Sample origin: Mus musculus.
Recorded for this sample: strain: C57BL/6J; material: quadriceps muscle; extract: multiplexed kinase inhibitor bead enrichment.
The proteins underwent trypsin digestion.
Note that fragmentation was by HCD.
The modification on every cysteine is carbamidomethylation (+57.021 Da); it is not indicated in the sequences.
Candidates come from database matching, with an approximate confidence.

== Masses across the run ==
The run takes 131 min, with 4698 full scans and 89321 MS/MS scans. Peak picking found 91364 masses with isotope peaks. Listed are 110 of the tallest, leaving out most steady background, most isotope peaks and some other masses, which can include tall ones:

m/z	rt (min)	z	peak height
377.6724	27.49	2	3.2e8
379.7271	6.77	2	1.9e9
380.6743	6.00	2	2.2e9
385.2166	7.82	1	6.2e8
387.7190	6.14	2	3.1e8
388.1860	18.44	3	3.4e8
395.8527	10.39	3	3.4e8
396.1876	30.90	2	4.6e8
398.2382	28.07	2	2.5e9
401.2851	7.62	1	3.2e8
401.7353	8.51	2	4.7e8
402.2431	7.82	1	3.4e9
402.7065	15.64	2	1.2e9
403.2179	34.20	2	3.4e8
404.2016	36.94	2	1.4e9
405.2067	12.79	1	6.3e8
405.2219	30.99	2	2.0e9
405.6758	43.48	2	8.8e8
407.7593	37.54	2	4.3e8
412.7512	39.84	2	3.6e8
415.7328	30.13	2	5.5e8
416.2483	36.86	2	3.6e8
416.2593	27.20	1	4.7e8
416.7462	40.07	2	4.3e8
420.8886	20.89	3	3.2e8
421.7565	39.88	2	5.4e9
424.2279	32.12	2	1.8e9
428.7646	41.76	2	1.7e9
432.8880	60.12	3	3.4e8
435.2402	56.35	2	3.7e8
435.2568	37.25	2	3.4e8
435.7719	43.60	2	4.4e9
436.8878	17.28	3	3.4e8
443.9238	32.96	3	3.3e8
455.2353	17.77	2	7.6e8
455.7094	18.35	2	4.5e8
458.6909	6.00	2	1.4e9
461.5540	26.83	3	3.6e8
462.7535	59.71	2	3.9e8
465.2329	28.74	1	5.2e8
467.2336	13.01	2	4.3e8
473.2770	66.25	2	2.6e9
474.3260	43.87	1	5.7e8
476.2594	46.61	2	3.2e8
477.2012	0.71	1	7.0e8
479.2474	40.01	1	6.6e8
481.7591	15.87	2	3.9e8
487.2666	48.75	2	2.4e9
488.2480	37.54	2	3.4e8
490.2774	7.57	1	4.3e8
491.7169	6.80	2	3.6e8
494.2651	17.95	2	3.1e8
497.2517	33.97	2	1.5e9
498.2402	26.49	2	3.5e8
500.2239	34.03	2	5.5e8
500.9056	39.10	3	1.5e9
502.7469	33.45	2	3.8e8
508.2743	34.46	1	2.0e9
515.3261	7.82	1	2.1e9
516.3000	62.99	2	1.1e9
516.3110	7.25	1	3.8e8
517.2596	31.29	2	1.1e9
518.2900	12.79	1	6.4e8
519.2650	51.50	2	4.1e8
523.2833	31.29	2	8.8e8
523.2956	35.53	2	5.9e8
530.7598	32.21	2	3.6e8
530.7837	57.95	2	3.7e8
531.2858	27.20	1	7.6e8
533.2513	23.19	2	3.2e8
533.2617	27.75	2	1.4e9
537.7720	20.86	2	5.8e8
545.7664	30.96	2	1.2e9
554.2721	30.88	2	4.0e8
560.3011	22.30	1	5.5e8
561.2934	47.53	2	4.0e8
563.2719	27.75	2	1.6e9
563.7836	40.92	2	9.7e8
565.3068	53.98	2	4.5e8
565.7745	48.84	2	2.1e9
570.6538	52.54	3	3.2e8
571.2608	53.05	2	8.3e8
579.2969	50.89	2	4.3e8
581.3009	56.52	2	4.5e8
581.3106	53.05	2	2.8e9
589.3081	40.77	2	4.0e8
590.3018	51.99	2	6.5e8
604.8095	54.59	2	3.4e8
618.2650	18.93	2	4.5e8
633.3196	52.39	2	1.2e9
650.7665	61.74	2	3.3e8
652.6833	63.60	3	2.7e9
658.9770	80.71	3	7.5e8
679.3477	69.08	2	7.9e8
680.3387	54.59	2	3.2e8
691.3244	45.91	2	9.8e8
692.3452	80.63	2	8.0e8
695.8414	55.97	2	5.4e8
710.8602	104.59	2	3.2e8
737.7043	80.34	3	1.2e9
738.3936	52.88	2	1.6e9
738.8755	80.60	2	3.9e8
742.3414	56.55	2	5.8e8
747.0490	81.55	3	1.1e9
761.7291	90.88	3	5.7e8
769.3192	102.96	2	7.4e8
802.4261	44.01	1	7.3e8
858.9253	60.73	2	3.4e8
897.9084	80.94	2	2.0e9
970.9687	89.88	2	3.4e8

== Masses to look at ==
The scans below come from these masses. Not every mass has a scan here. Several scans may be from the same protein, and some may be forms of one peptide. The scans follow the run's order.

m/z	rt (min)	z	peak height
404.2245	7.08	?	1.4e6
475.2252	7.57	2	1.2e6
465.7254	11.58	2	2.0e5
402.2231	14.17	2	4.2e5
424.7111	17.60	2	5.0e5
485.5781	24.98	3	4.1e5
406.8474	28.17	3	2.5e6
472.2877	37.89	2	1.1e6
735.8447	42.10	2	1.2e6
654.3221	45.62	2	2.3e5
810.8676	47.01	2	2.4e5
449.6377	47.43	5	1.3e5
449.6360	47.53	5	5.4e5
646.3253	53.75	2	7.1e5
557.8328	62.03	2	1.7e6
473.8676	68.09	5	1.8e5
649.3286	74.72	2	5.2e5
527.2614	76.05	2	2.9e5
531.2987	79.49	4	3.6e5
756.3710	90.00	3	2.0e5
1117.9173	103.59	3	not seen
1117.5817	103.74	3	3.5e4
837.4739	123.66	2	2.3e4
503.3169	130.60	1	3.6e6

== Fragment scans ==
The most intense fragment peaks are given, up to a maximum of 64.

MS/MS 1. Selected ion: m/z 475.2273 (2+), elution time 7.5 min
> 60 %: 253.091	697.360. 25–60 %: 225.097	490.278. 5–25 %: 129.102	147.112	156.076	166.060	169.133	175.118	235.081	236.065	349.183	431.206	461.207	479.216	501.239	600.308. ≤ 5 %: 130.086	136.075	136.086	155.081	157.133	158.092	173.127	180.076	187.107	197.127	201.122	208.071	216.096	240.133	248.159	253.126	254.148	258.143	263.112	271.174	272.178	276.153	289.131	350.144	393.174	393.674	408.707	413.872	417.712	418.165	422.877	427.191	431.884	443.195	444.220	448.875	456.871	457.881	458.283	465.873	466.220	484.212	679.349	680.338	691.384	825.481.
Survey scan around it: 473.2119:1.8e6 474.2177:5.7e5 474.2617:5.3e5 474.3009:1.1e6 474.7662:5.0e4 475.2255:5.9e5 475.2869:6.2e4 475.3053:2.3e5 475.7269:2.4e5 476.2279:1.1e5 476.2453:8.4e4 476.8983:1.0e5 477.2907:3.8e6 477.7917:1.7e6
Rank 1: DHPVGPGDR [firm, 99%]
From: Proline rich 33 (Prr33, A0A571BD03)
Fragment matches: 175.118 y1; 444.220 y4; 501.239 y5; 600.308 y6; 697.360 y7; 349.183 y7²⁺; 417.712 y8²⁺; 253.091 b2; 350.144 b3; 158.092 y1-NH3; 427.191 y4-NH3; 484.212 y5-NH3; 679.349 y7-H2O; 680.338 y7-NH3; 408.707 y8-H2O²⁺; 235.081 b2-H2O; 431.206 b4-H2O; 225.097 a2; 466.220 prec-H2O²⁺; 155.081 int. GP; 169.133 int. PV-CO; 197.127 int. PV; 254.148 int. PVG

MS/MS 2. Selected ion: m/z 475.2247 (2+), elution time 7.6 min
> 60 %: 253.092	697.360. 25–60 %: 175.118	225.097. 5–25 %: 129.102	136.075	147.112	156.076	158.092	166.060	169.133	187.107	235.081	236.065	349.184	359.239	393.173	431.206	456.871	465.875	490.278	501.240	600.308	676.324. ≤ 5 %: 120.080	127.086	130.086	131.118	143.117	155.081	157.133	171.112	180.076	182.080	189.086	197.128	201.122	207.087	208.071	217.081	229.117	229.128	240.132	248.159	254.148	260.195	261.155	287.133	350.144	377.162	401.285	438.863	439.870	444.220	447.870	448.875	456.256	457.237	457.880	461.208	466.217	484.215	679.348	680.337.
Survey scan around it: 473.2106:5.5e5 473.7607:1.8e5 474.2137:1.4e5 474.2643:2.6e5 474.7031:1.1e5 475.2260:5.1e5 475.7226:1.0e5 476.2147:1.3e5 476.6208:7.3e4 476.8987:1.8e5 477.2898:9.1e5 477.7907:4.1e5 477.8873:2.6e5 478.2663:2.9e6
Same precursor as scan 1 and at about the same time. Shared peaks include that scan's b2, b3, y1, y4, y5, y6, y7 and y7²⁺.
Rank 1: DHPVGPGDR [firm, 99%]
From: Proline rich 33 (Prr33, A0A571BD03)
Fragment matches: 175.118 y1; 444.220 y4; 501.240 y5; 600.308 y6; 697.360 y7; 349.184 y7²⁺; 253.092 b2; 350.144 b3; 158.092 y1-NH3; 484.215 y5-NH3; 679.348 y7-H2O; 680.337 y7-NH3; 235.081 b2-H2O; 431.206 b4-H2O; 225.097 a2; 466.217 prec-H2O²⁺; 127.086 int. GP-CO; 155.081 int. GP; 169.133 int. PV-CO; 197.128 int. PV; 254.148 int. PVG

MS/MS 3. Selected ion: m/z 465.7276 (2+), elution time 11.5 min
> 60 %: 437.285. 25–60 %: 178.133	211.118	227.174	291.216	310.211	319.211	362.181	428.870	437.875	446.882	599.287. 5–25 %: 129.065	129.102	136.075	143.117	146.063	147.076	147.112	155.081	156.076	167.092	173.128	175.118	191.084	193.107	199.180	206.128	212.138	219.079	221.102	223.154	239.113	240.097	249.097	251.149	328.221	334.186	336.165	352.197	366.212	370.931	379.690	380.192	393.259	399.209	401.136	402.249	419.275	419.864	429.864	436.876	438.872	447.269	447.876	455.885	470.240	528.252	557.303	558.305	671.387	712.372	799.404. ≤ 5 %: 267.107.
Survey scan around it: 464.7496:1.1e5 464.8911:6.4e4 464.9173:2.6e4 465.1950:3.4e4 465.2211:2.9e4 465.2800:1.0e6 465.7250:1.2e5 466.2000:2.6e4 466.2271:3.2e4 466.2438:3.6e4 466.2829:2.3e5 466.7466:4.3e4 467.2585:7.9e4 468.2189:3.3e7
Rank 1: MSLAESHR [good, 90%]
From: Proline rich 33 (Prr33, A0A571BD03)
Fragment matches: 175.118 y1; 399.209 y3; 528.252 y4; 599.287 y5; 712.372 y6; 799.404 y7; 219.079 b2; 191.084 a2

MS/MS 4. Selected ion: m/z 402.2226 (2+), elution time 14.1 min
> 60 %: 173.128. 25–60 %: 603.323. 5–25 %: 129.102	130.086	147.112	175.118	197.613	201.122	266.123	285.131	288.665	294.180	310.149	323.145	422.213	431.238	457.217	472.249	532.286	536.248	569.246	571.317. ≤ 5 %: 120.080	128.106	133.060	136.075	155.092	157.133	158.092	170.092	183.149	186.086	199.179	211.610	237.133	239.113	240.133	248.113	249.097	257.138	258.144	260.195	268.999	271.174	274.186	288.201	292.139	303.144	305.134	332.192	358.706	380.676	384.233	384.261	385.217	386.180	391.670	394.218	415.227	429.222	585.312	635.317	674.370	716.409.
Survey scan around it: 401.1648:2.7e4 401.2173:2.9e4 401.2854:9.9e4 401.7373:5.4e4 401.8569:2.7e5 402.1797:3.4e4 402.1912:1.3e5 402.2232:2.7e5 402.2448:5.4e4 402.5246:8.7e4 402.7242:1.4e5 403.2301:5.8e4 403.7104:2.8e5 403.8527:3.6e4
Rank 1: SLATHFK [firm, 99%]
From: Proline rich 33 (Prr33, A0A571BD03)
Fragment matches: 147.112 y1; 294.180 y2; 431.238 y3; 532.286 y4; 603.323 y5; 716.409 y6; 358.706 y6²⁺; 201.122 b2; 129.102 y1-H2O; 130.086 y1-NH3; 585.312 y5-H2O; 173.128 a2; 239.113 int. TH; 257.138 int. HF-CO; 285.131 int. HF; 292.139 int. ATH-H2O; 310.149 int. ATH; 386.180 int. THF; 457.217 int. ATHF; 120.080 immonium F

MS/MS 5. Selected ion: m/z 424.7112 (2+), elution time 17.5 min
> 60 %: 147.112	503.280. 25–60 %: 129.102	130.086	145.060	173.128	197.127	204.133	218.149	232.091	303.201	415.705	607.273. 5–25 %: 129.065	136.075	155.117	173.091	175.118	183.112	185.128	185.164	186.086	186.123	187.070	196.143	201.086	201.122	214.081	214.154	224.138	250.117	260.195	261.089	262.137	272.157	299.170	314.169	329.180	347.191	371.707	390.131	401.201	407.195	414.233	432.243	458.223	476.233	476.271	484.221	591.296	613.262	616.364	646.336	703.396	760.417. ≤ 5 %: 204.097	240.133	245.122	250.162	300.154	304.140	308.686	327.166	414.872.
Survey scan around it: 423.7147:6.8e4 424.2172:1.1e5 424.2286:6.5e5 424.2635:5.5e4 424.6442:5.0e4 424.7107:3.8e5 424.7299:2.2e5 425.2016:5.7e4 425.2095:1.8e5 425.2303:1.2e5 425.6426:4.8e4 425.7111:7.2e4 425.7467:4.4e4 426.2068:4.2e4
Rank 1: QLMEEAK [firm, 99%]
From: Proline rich 33 (Prr33, A0A571BD03)
Fragment matches: 147.112 y1; 218.149 y2; 347.191 y3; 476.233 y4; 607.273 y5; 304.140 y5²⁺; 129.102 y1-H2O; 130.086 y1-NH3; 201.122 y2-NH3; 329.180 y3-H2O; 458.223 y4-H2O; 224.138 b2-H2O; 484.221 b4-H2O; 613.262 b5-H2O; 214.154 a2; 415.705 prec-H2O²⁺; 390.131 int. MEE
Probable second peptide in the scan: SGSIAEVGK (2+), giving 145.060 b2; 204.133 y2; 232.091 b3; 303.201 y3; 432.243 y4; 503.280 y5; 616.364 y6; 703.396 y7; 760.417 y8

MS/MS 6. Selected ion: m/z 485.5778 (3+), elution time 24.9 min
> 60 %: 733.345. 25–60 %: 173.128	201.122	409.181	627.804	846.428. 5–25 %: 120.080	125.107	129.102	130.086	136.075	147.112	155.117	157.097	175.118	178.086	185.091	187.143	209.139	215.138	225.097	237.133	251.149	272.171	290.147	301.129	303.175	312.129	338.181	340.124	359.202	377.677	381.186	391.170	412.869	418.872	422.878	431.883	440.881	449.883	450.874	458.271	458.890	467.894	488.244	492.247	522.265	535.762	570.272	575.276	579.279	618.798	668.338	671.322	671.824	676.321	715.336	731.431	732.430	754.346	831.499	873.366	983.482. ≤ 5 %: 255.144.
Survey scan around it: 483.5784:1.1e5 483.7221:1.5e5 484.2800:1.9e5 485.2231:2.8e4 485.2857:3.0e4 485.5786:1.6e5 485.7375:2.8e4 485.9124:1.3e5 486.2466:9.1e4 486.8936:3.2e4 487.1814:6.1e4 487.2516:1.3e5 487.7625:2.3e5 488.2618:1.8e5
Rank 1: LSPSSHIGTSESPR [firm, 99%]
From: Proline rich 33 (Prr33, A0A571BD03)
Fragment matches: 175.118 y1; 272.171 y2; 359.202 y3; 488.244 y4; 575.276 y5; 676.321 y6; 733.345 y7; 846.428 y8; 983.482 y9; 492.247 y9²⁺; 535.762 y10²⁺; 579.279 y11²⁺; 627.804 y12²⁺; 418.872 y12³⁺; 671.322 y13²⁺; 201.122 b2; 255.144 y2-NH3; 715.336 y7-H2O; 570.272 y11-H2O²⁺; 618.798 y12-H2O²⁺; 173.128 a2; 157.097 int. SP-CO; 185.091 int. SP; 225.097 int. SH; 251.149 int. HI; 312.129 int. SSH; 338.181 int. SHI; 409.181 int. PSSH; 522.265 int. PSSHI; 671.824 y13²⁺+i

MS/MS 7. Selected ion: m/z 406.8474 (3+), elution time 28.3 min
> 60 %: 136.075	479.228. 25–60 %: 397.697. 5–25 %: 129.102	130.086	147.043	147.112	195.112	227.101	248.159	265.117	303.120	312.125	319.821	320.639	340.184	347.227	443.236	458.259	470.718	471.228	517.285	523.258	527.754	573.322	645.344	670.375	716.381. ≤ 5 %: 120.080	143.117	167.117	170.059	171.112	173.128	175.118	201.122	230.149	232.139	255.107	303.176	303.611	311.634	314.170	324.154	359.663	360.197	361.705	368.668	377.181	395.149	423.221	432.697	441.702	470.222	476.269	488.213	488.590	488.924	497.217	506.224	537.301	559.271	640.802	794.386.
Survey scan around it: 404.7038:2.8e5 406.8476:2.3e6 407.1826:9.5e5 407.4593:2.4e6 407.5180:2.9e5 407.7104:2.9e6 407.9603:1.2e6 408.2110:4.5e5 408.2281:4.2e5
Rank 1: unassigned

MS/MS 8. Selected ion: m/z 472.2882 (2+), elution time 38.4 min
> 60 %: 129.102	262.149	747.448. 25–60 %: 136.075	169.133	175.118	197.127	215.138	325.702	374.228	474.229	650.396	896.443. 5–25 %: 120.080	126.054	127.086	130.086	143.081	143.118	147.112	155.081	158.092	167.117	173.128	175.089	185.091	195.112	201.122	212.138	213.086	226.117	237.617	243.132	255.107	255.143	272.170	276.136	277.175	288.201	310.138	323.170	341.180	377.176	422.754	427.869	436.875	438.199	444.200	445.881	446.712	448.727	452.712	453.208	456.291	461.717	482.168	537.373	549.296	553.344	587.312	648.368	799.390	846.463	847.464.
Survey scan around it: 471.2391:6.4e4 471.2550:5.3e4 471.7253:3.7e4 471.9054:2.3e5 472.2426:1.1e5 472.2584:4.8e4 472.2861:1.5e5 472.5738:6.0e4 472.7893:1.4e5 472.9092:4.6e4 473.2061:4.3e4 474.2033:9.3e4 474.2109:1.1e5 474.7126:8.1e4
Rank 1: VPPPPPIAR [good, 85%]; else anything else [speculative, 15%]
Fragment matches: 175.118 y1; 456.291 y4; 553.344 y5; 277.175 y5²⁺; 650.396 y6; 325.702 y6²⁺; 747.448 y7; 374.228 y7²⁺; 422.754 y8²⁺; 197.127 b2; 158.092 y1-NH3; 169.133 a2
Probable second peptide in the scan: LEM(+15.99)KPPDIPDSR (3+), giving 243.132 b2; 262.149 y2; 377.176 y3; 474.229 y4; 587.312 y5; 799.390 y7; 896.443 y8

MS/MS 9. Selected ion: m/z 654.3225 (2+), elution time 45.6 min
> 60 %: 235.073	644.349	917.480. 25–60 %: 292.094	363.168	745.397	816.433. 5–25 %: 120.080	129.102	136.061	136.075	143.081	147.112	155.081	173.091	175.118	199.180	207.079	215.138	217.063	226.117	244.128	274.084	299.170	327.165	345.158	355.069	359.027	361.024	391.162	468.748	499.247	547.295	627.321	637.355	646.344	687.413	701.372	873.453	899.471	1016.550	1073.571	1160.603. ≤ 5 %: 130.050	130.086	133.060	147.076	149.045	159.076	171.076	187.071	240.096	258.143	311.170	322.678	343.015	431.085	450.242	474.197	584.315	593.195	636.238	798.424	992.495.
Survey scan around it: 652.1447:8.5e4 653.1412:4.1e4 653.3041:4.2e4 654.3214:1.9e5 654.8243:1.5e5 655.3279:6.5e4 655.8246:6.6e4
Rank 1: M(+15.99)SGVTATPPGAFR [firm, 99%]
From: Proline rich 33 (Prr33, A0A571BD03)
Fragment matches: 175.118 y1; 450.242 y4; 547.295 y5; 644.349 y6; 322.678 y6²⁺; 745.397 y7; 816.433 y8; 917.480 y9; 1016.550 y10; 1073.571 y11; 1160.603 y12; 235.073 b2; 292.094 b3; 391.162 b4; 627.321 y6-NH3; 798.424 y8-H2O; 899.471 y9-H2O; 171.076 b2-CH4SO; 217.063 b2-H2O; 274.084 b3-H2O; 327.165 b4-CH4SO; 474.197 b5-H2O; 499.247 b6-CH4SO; 207.079 a2; 363.168 a4; 155.081 int. PG; 173.091 int. TA; 226.117 int. PGA; 244.128 int. SGV; 258.143 int. GVT; 120.080 immonium F

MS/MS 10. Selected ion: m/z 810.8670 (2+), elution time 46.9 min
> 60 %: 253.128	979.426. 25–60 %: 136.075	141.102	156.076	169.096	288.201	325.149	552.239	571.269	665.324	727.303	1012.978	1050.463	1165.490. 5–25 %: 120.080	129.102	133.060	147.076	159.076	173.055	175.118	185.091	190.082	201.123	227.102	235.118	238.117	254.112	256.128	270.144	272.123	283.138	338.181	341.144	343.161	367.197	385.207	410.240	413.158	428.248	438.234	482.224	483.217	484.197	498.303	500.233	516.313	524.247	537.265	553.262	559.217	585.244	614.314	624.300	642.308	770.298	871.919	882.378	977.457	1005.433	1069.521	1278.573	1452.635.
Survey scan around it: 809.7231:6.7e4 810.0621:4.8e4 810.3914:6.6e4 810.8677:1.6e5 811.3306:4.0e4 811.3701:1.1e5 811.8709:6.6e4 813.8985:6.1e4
Rank 1: APSSLDAPAPETACPH [firm, 99%]
From: Proline rich 33 (Prr33, A0A571BD03)
Fragment matches: 156.076 y1; 253.128 y2; 413.158 y3; 484.197 y4; 585.244 y5; 882.378 y8; 979.426 y9; 1050.463 y10; 1165.490 y11; 1278.573 y12; 1452.635 y14; 169.096 b2; 256.128 b3; 343.161 b4; 571.269 b6; 642.308 b7; 235.118 y2-H2O; 238.117 b3-H2O; 325.149 b4-H2O; 438.234 b5-H2O; 553.262 b6-H2O; 624.300 b7-H2O; 141.102 a2; 614.314 a7; 185.091 int. PS; 201.123 int. SL; 227.102 int. PE; 254.112 int. PSS-H2O; 272.123 int. PSS; 385.207 int. PSSL; 500.233 int. PSSLD; 559.217 int. PETAC

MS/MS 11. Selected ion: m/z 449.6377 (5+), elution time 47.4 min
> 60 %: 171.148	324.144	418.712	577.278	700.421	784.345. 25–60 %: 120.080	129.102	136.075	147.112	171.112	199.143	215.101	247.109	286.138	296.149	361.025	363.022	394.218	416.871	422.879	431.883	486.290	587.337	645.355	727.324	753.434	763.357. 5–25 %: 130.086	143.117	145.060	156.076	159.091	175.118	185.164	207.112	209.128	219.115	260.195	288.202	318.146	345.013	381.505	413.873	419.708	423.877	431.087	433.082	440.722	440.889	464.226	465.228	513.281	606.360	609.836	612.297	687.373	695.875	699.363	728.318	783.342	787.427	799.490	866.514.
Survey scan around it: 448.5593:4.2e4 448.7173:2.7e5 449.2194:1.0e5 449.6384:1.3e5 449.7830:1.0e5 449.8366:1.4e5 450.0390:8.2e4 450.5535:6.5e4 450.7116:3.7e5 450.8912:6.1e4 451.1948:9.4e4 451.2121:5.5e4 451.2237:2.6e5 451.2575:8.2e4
Rank 1: SGFAHVSAPTAGGTHITQVHIR [good, 90%]
From: Proline rich 33 (Prr33, A0A571BD03)
Fragment matches: 175.118 y1; 288.202 y2; 753.434 y6; 866.514 y7; 609.836 y11²⁺; 645.355 y12²⁺; 695.875 y13²⁺; 145.060 b2; 120.080 immonium F

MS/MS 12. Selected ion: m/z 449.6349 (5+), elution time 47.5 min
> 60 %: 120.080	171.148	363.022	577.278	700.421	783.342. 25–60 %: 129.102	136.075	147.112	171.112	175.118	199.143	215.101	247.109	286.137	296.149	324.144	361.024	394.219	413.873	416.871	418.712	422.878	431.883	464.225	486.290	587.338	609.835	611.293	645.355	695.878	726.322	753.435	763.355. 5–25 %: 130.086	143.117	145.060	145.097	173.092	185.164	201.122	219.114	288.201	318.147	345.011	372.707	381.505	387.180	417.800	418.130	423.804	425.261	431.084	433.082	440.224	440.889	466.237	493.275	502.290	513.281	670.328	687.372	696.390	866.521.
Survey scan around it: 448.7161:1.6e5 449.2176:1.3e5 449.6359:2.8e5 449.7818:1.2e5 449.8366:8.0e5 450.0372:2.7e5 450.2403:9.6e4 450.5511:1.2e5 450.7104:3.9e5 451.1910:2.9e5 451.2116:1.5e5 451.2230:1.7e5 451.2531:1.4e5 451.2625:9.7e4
The same precursor as scan 11 and at about the same time. Recurring here: that scan's b2, y1, y2, y6, y7, y11²⁺, y12²⁺ and y13²⁺.
Rank 1: SGFAHVSAPTAGGTHITQVHIR [good, 90%]
From: Proline rich 33 (Prr33, A0A571BD03)
Fragment matches: 175.118 y1; 288.201 y2; 425.261 y3; 753.435 y6; 866.521 y7; 502.290 y8²⁺; 609.835 y11²⁺; 645.355 y12²⁺; 695.878 y13²⁺; 145.060 b2; 687.372 y13-NH3²⁺; 466.237 int. TQVH; 120.080 immonium F

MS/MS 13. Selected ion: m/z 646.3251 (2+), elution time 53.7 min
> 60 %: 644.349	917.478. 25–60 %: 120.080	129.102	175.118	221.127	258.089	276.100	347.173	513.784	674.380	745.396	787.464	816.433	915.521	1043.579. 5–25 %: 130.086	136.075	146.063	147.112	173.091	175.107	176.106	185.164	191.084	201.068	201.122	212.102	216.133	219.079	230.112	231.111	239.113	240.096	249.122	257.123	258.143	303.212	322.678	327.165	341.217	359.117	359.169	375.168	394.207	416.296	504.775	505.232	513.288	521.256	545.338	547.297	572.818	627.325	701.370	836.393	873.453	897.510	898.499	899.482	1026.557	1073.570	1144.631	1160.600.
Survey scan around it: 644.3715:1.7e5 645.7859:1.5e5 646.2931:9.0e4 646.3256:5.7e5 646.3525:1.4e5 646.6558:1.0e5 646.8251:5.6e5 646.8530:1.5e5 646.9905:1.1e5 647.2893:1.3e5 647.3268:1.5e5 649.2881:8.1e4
Relative to scan 9, the neutral mass is about 15.99 Da lighter. Shared peaks include scan 9's y5, y6, y6²⁺, y7, y8, y9, y11 and y12. Shifted by that mass: that scan's b2 to 219.079, b3 to 276.100, b4 to 375.168.
Rank 1: MSGVTATPPGAFR [firm, 99%]
From: Proline rich 33 (Prr33, A0A571BD03)
Fragment matches: 175.118 y1; 547.297 y5; 644.349 y6; 322.678 y6²⁺; 745.396 y7; 816.433 y8; 917.478 y9; 1073.570 y11; 1160.600 y12; 219.079 b2; 276.100 b3; 375.168 b4; 627.325 y6-NH3; 201.068 b2-H2O; 258.089 b3-H2O; 191.084 a2; 347.173 a4; 173.091 int. TA; 201.122 int. VT; 258.143 int. GVT; 120.080 immonium F

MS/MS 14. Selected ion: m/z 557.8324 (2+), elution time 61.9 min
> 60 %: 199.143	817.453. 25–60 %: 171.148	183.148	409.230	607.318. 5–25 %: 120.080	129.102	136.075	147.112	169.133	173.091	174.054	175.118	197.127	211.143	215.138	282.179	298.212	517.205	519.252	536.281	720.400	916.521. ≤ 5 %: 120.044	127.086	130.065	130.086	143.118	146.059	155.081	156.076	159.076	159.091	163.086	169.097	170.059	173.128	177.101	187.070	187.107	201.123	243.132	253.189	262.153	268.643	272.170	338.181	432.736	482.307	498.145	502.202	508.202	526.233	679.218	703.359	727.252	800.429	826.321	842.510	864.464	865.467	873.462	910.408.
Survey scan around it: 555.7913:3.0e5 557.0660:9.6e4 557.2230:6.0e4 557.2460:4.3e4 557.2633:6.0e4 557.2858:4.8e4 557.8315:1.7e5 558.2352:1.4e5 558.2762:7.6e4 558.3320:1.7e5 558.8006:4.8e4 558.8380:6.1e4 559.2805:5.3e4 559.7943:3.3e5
Rank 1: VVVPIAPTYR [firm, 99%]
From: Proline rich 33 (Prr33, A0A571BD03)
Fragment matches: 175.118 y1; 338.181 y2; 536.281 y4; 607.318 y5; 720.400 y6; 817.453 y7; 409.230 y7²⁺; 916.521 y8; 199.143 b2; 298.212 b3; 519.252 y4-NH3; 800.429 y7-NH3; 171.148 a2; 169.097 int. AP; 169.133 int. VP-CO; 183.148 int. PI-CO; 197.127 int. VP; 211.143 int. PI; 282.179 int. PIA; 136.075 immonium Y

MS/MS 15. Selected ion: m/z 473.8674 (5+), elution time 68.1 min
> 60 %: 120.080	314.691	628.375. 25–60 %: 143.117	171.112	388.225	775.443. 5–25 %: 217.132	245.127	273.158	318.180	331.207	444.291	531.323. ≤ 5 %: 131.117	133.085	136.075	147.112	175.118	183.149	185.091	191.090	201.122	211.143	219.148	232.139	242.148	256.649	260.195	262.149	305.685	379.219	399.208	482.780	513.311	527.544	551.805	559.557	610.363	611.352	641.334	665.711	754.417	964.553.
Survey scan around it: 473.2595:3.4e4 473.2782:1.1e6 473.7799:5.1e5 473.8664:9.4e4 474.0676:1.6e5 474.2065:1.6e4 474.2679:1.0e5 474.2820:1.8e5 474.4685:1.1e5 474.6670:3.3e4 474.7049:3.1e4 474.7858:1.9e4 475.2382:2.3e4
Rank 1: LQEVVRPPPTFHPILELHSR [good, 90%]
From: Proline rich 33 (Prr33, A0A571BD03)
Fragment matches: 175.118 y1; 262.149 y2; 399.208 y3; 256.649 y4²⁺; 641.334 y5; 754.417 y6; 964.553 y8; 482.780 y8²⁺; 665.711 y17³⁺; 242.148 b2; 120.080 immonium F

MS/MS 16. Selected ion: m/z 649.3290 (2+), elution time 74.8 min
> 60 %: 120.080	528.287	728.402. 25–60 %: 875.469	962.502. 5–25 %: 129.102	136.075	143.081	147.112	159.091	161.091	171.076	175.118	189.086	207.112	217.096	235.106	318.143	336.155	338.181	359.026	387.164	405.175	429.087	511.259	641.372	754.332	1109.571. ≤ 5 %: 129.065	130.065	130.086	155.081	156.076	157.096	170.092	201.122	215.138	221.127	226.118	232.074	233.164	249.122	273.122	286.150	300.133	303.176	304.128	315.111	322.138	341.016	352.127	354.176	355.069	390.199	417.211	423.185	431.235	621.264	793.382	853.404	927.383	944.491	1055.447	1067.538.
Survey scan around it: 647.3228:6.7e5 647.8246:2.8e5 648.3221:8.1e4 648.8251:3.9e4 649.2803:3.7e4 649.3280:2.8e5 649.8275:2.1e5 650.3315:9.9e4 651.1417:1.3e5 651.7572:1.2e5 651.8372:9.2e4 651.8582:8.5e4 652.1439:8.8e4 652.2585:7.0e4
Rank 1: STFSFSLPQQR [firm, 99%]
From: Proline rich 33 (Prr33, A0A571BD03)
Fragment matches: 175.118 y1; 303.176 y2; 431.235 y3; 528.287 y4; 641.372 y5; 728.402 y6; 875.469 y7; 962.502 y8; 1109.571 y9; 189.086 b2; 336.155 b3; 423.185 b4; 286.150 y2-NH3; 511.259 y4-NH3; 944.491 y8-H2O; 171.076 b2-H2O; 318.143 b3-H2O; 405.175 b4-H2O; 161.091 a2; 201.122 int. SL; 207.112 int. FS-CO; 217.096 int. FS-H2O; 221.127 int. TF-CO; 226.118 int. PQ; 235.106 int. FS; 249.122 int. TF; 304.128 int. SFS-H2O; 322.138 int. SFS; 354.176 int. PQQ; 120.080 immonium F

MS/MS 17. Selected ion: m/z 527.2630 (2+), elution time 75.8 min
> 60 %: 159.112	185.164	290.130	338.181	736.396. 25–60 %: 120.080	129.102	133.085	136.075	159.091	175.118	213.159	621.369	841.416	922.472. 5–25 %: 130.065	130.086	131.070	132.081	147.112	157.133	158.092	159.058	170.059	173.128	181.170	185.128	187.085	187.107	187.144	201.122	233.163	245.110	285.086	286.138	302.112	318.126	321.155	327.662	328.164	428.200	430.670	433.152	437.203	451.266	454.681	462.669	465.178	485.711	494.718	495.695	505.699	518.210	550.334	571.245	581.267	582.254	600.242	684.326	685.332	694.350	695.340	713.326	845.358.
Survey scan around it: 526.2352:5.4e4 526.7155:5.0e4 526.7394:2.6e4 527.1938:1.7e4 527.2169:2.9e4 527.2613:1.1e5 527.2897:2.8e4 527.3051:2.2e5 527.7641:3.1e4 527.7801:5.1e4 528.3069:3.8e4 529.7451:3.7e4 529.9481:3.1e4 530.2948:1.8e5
Rank 1: MWDAVLYR [firm, 99%]
From: Proline rich 33 (Prr33, A0A571BD03)
Fragment matches: 175.118 y1; 338.181 y2; 451.266 y3; 550.334 y4; 621.369 y5; 736.396 y6; 922.472 y7; 318.126 b2; 433.152 b3; 158.092 y1-NH3; 321.155 y2-NH3; 290.130 a2; 286.138 int. DAV; 136.075 immonium Y; 159.091 immonium W

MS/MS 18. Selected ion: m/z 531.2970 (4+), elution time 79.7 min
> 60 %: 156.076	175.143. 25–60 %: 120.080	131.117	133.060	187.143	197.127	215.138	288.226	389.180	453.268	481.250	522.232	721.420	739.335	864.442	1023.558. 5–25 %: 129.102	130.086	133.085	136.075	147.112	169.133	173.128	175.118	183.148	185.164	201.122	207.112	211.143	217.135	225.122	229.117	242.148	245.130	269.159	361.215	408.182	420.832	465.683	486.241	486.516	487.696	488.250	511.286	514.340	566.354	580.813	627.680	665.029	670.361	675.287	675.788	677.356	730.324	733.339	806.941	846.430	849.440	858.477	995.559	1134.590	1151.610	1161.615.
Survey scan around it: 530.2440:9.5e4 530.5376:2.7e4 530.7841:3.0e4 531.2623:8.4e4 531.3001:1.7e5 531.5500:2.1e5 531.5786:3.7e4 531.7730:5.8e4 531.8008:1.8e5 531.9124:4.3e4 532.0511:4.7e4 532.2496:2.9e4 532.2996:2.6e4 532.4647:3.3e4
Against scan 15, this peptide measures about 243.14 Da lighter. Recurring here: scan 15's b2. Shifted by that mass, divided by the ion's charge: scan 15's y6 to 511.286 (y4 here), y8 to 721.420 (y6 here), y8²⁺ to 361.215 (y6²⁺ here).
Rank 1: LQEVVRPPPTFHPILELH [good, 90%]
From: Proline rich 33 (Prr33, A0A571BD03)
Fragment matches: 156.076 y1; 269.159 y2; 511.286 y4; 721.420 y6; 361.215 y6²⁺; 858.477 y7; 627.680 y16³⁺; 670.361 y17³⁺; 242.148 b2; 225.122 b2-NH3; 453.268 int. PILE; 566.354 int. PILEL; 120.080 immonium F

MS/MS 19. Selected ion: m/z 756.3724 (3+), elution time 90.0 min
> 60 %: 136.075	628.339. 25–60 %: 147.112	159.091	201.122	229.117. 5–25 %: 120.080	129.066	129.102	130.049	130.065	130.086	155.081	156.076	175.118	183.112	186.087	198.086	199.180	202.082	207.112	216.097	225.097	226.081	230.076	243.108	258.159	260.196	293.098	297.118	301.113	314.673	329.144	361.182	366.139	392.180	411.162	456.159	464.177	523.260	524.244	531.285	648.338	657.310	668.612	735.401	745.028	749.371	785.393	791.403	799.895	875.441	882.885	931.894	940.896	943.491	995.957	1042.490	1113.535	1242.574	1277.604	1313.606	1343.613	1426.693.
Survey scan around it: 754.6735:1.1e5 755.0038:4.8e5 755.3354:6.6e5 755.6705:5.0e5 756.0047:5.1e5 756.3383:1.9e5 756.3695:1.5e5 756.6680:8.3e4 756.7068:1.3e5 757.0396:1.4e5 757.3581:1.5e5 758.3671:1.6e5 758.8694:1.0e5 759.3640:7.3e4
Rank 1: QNANLQTAIAEAEQHGEMALK [firm, 99%]
Fragment matches: 147.112 y1; 260.196 y2; 648.338 y6; 785.393 y7; 1042.490 y9; 1113.535 y10; 1242.574 y11; 1313.606 y12; 657.310 y12²⁺; 1426.693 y13; 749.371 y14²⁺; 799.895 y15²⁺; 243.108 b2; 129.102 y1-H2O; 130.086 y1-NH3; 225.097 b2-H2O; 226.081 b2-NH3; 297.118 b3-NH3; 411.162 b4-NH3; 523.260 b5-H2O; 524.244 b5-NH3; 995.957 b19-NH3²⁺; 329.144 int. AEQ

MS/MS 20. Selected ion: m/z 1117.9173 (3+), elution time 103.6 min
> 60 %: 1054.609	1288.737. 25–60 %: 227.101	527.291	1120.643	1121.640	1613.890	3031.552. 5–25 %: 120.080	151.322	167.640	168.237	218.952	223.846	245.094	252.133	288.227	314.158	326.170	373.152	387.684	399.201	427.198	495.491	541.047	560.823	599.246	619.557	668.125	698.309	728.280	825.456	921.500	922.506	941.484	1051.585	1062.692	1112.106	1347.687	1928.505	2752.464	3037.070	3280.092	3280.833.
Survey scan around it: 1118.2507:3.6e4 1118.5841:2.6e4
Rank 1: EPAFPELKPNLEPM(+15.99)QPEVPAPVVGLQPPASR selected as M+1 [speculative, 35%]; else EPAFPELKPNLEP(+15.99)MQPEVPAPVVGLQPPASR selected as M+1 [speculative, 20%]; else anything else [tentative, 45%]
From: Proline rich 33 (Prr33, A0A571BD03), if the peptide is right
Fragment matches under the best match: 527.291 y5; 825.456 y8; 1120.643 y11; 560.823 y11²⁺; 1288.737 y13; 1613.890 y16; 227.101 b2; 427.198 b4-H2O; 1347.687 b12-H2O; 326.170 int. PEV; 373.152 int. PM(+15.99)Q; 599.246 int. PM(+15.99)QPE; 698.309 int. PNLEPM(+15.99); 120.080 immonium F; 1121.640 y11+i

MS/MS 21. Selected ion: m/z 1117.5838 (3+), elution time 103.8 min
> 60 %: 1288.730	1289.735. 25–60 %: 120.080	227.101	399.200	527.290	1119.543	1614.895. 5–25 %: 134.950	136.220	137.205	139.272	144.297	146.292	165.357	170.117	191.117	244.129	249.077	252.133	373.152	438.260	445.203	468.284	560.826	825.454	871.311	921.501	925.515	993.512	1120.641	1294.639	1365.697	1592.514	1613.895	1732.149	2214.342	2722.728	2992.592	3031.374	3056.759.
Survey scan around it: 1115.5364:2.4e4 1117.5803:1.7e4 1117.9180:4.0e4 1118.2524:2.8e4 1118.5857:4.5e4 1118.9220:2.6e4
Rank 1: EPAFPELKPNLEPM(+15.99)QPEVPAPVVGLQPPASR [good, 90%]
From: Proline rich 33 (Prr33, A0A571BD03)
Fragment matches: 527.290 y5; 825.454 y8; 1120.641 y11; 560.826 y11²⁺; 1288.730 y13; 1613.895 y16; 227.101 b2; 445.203 b4; 1365.697 b12; 373.152 int. PM(+15.99)Q; 120.080 immonium F; 1289.735 y13+i; 1614.895 y16+i

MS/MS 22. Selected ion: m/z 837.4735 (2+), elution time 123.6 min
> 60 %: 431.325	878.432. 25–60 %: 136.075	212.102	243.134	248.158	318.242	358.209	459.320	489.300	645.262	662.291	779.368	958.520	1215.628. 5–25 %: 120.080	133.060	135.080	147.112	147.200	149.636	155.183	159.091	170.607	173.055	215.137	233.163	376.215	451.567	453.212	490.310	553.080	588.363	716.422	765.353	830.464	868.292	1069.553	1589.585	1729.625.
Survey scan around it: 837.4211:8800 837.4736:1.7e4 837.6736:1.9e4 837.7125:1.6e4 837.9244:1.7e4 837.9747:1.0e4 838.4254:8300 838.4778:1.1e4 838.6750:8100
Rank 1: not identified

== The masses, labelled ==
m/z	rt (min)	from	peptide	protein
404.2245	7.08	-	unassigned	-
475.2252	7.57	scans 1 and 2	DHPVGPGDR	Prr33
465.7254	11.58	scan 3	MSLAESHR	Prr33
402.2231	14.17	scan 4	SLATHFK	Prr33
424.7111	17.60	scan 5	QLMEEAK	Prr33
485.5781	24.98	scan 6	LSPSSHIGTSESPR	Prr33
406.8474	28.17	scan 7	unassigned	-
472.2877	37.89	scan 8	VPPPPPIAR	-
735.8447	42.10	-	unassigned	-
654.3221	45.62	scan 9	M(+15.99)SGVTATPPGAFR	Prr33
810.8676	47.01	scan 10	APSSLDAPAPETACPH	Prr33
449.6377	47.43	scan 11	SGFAHVSAPTAGGTHITQVHIR	Prr33
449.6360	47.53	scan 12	SGFAHVSAPTAGGTHITQVHIR	Prr33
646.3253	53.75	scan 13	MSGVTATPPGAFR	Prr33
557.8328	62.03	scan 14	VVVPIAPTYR	Prr33
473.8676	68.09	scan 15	LQEVVRPPPTFHPILELHSR	Prr33
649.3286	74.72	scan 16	STFSFSLPQQR	Prr33
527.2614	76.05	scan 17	MWDAVLYR	Prr33
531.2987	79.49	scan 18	LQEVVRPPPTFHPILELH	Prr33
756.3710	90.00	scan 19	QNANLQTAIAEAEQHGEMALK	-
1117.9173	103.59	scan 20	EPAFPELKPNLEPM(+15.99)QPEVPAPVVGLQPPASR selected as M+1 (only a guess)	Prr33, if the peptide is right
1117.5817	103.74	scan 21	EPAFPELKPNLEPM(+15.99)QPEVPAPVVGLQPPASR	Prr33
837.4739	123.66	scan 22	unassigned	-
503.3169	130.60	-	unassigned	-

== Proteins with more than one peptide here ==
- Scans 1, 2, 3, 4, 5, 6, 9, 10, 11, 12, 13, 14, 15, 16, 17, 18 and 21: 14 peptides of Proline rich 33 (Prr33, A0A571BD03). These scans cover residues 50-62, 111-180, 241-250, 319-356, 360-384 and 407-426 of its 440 residues. Scan 20 may belong here too.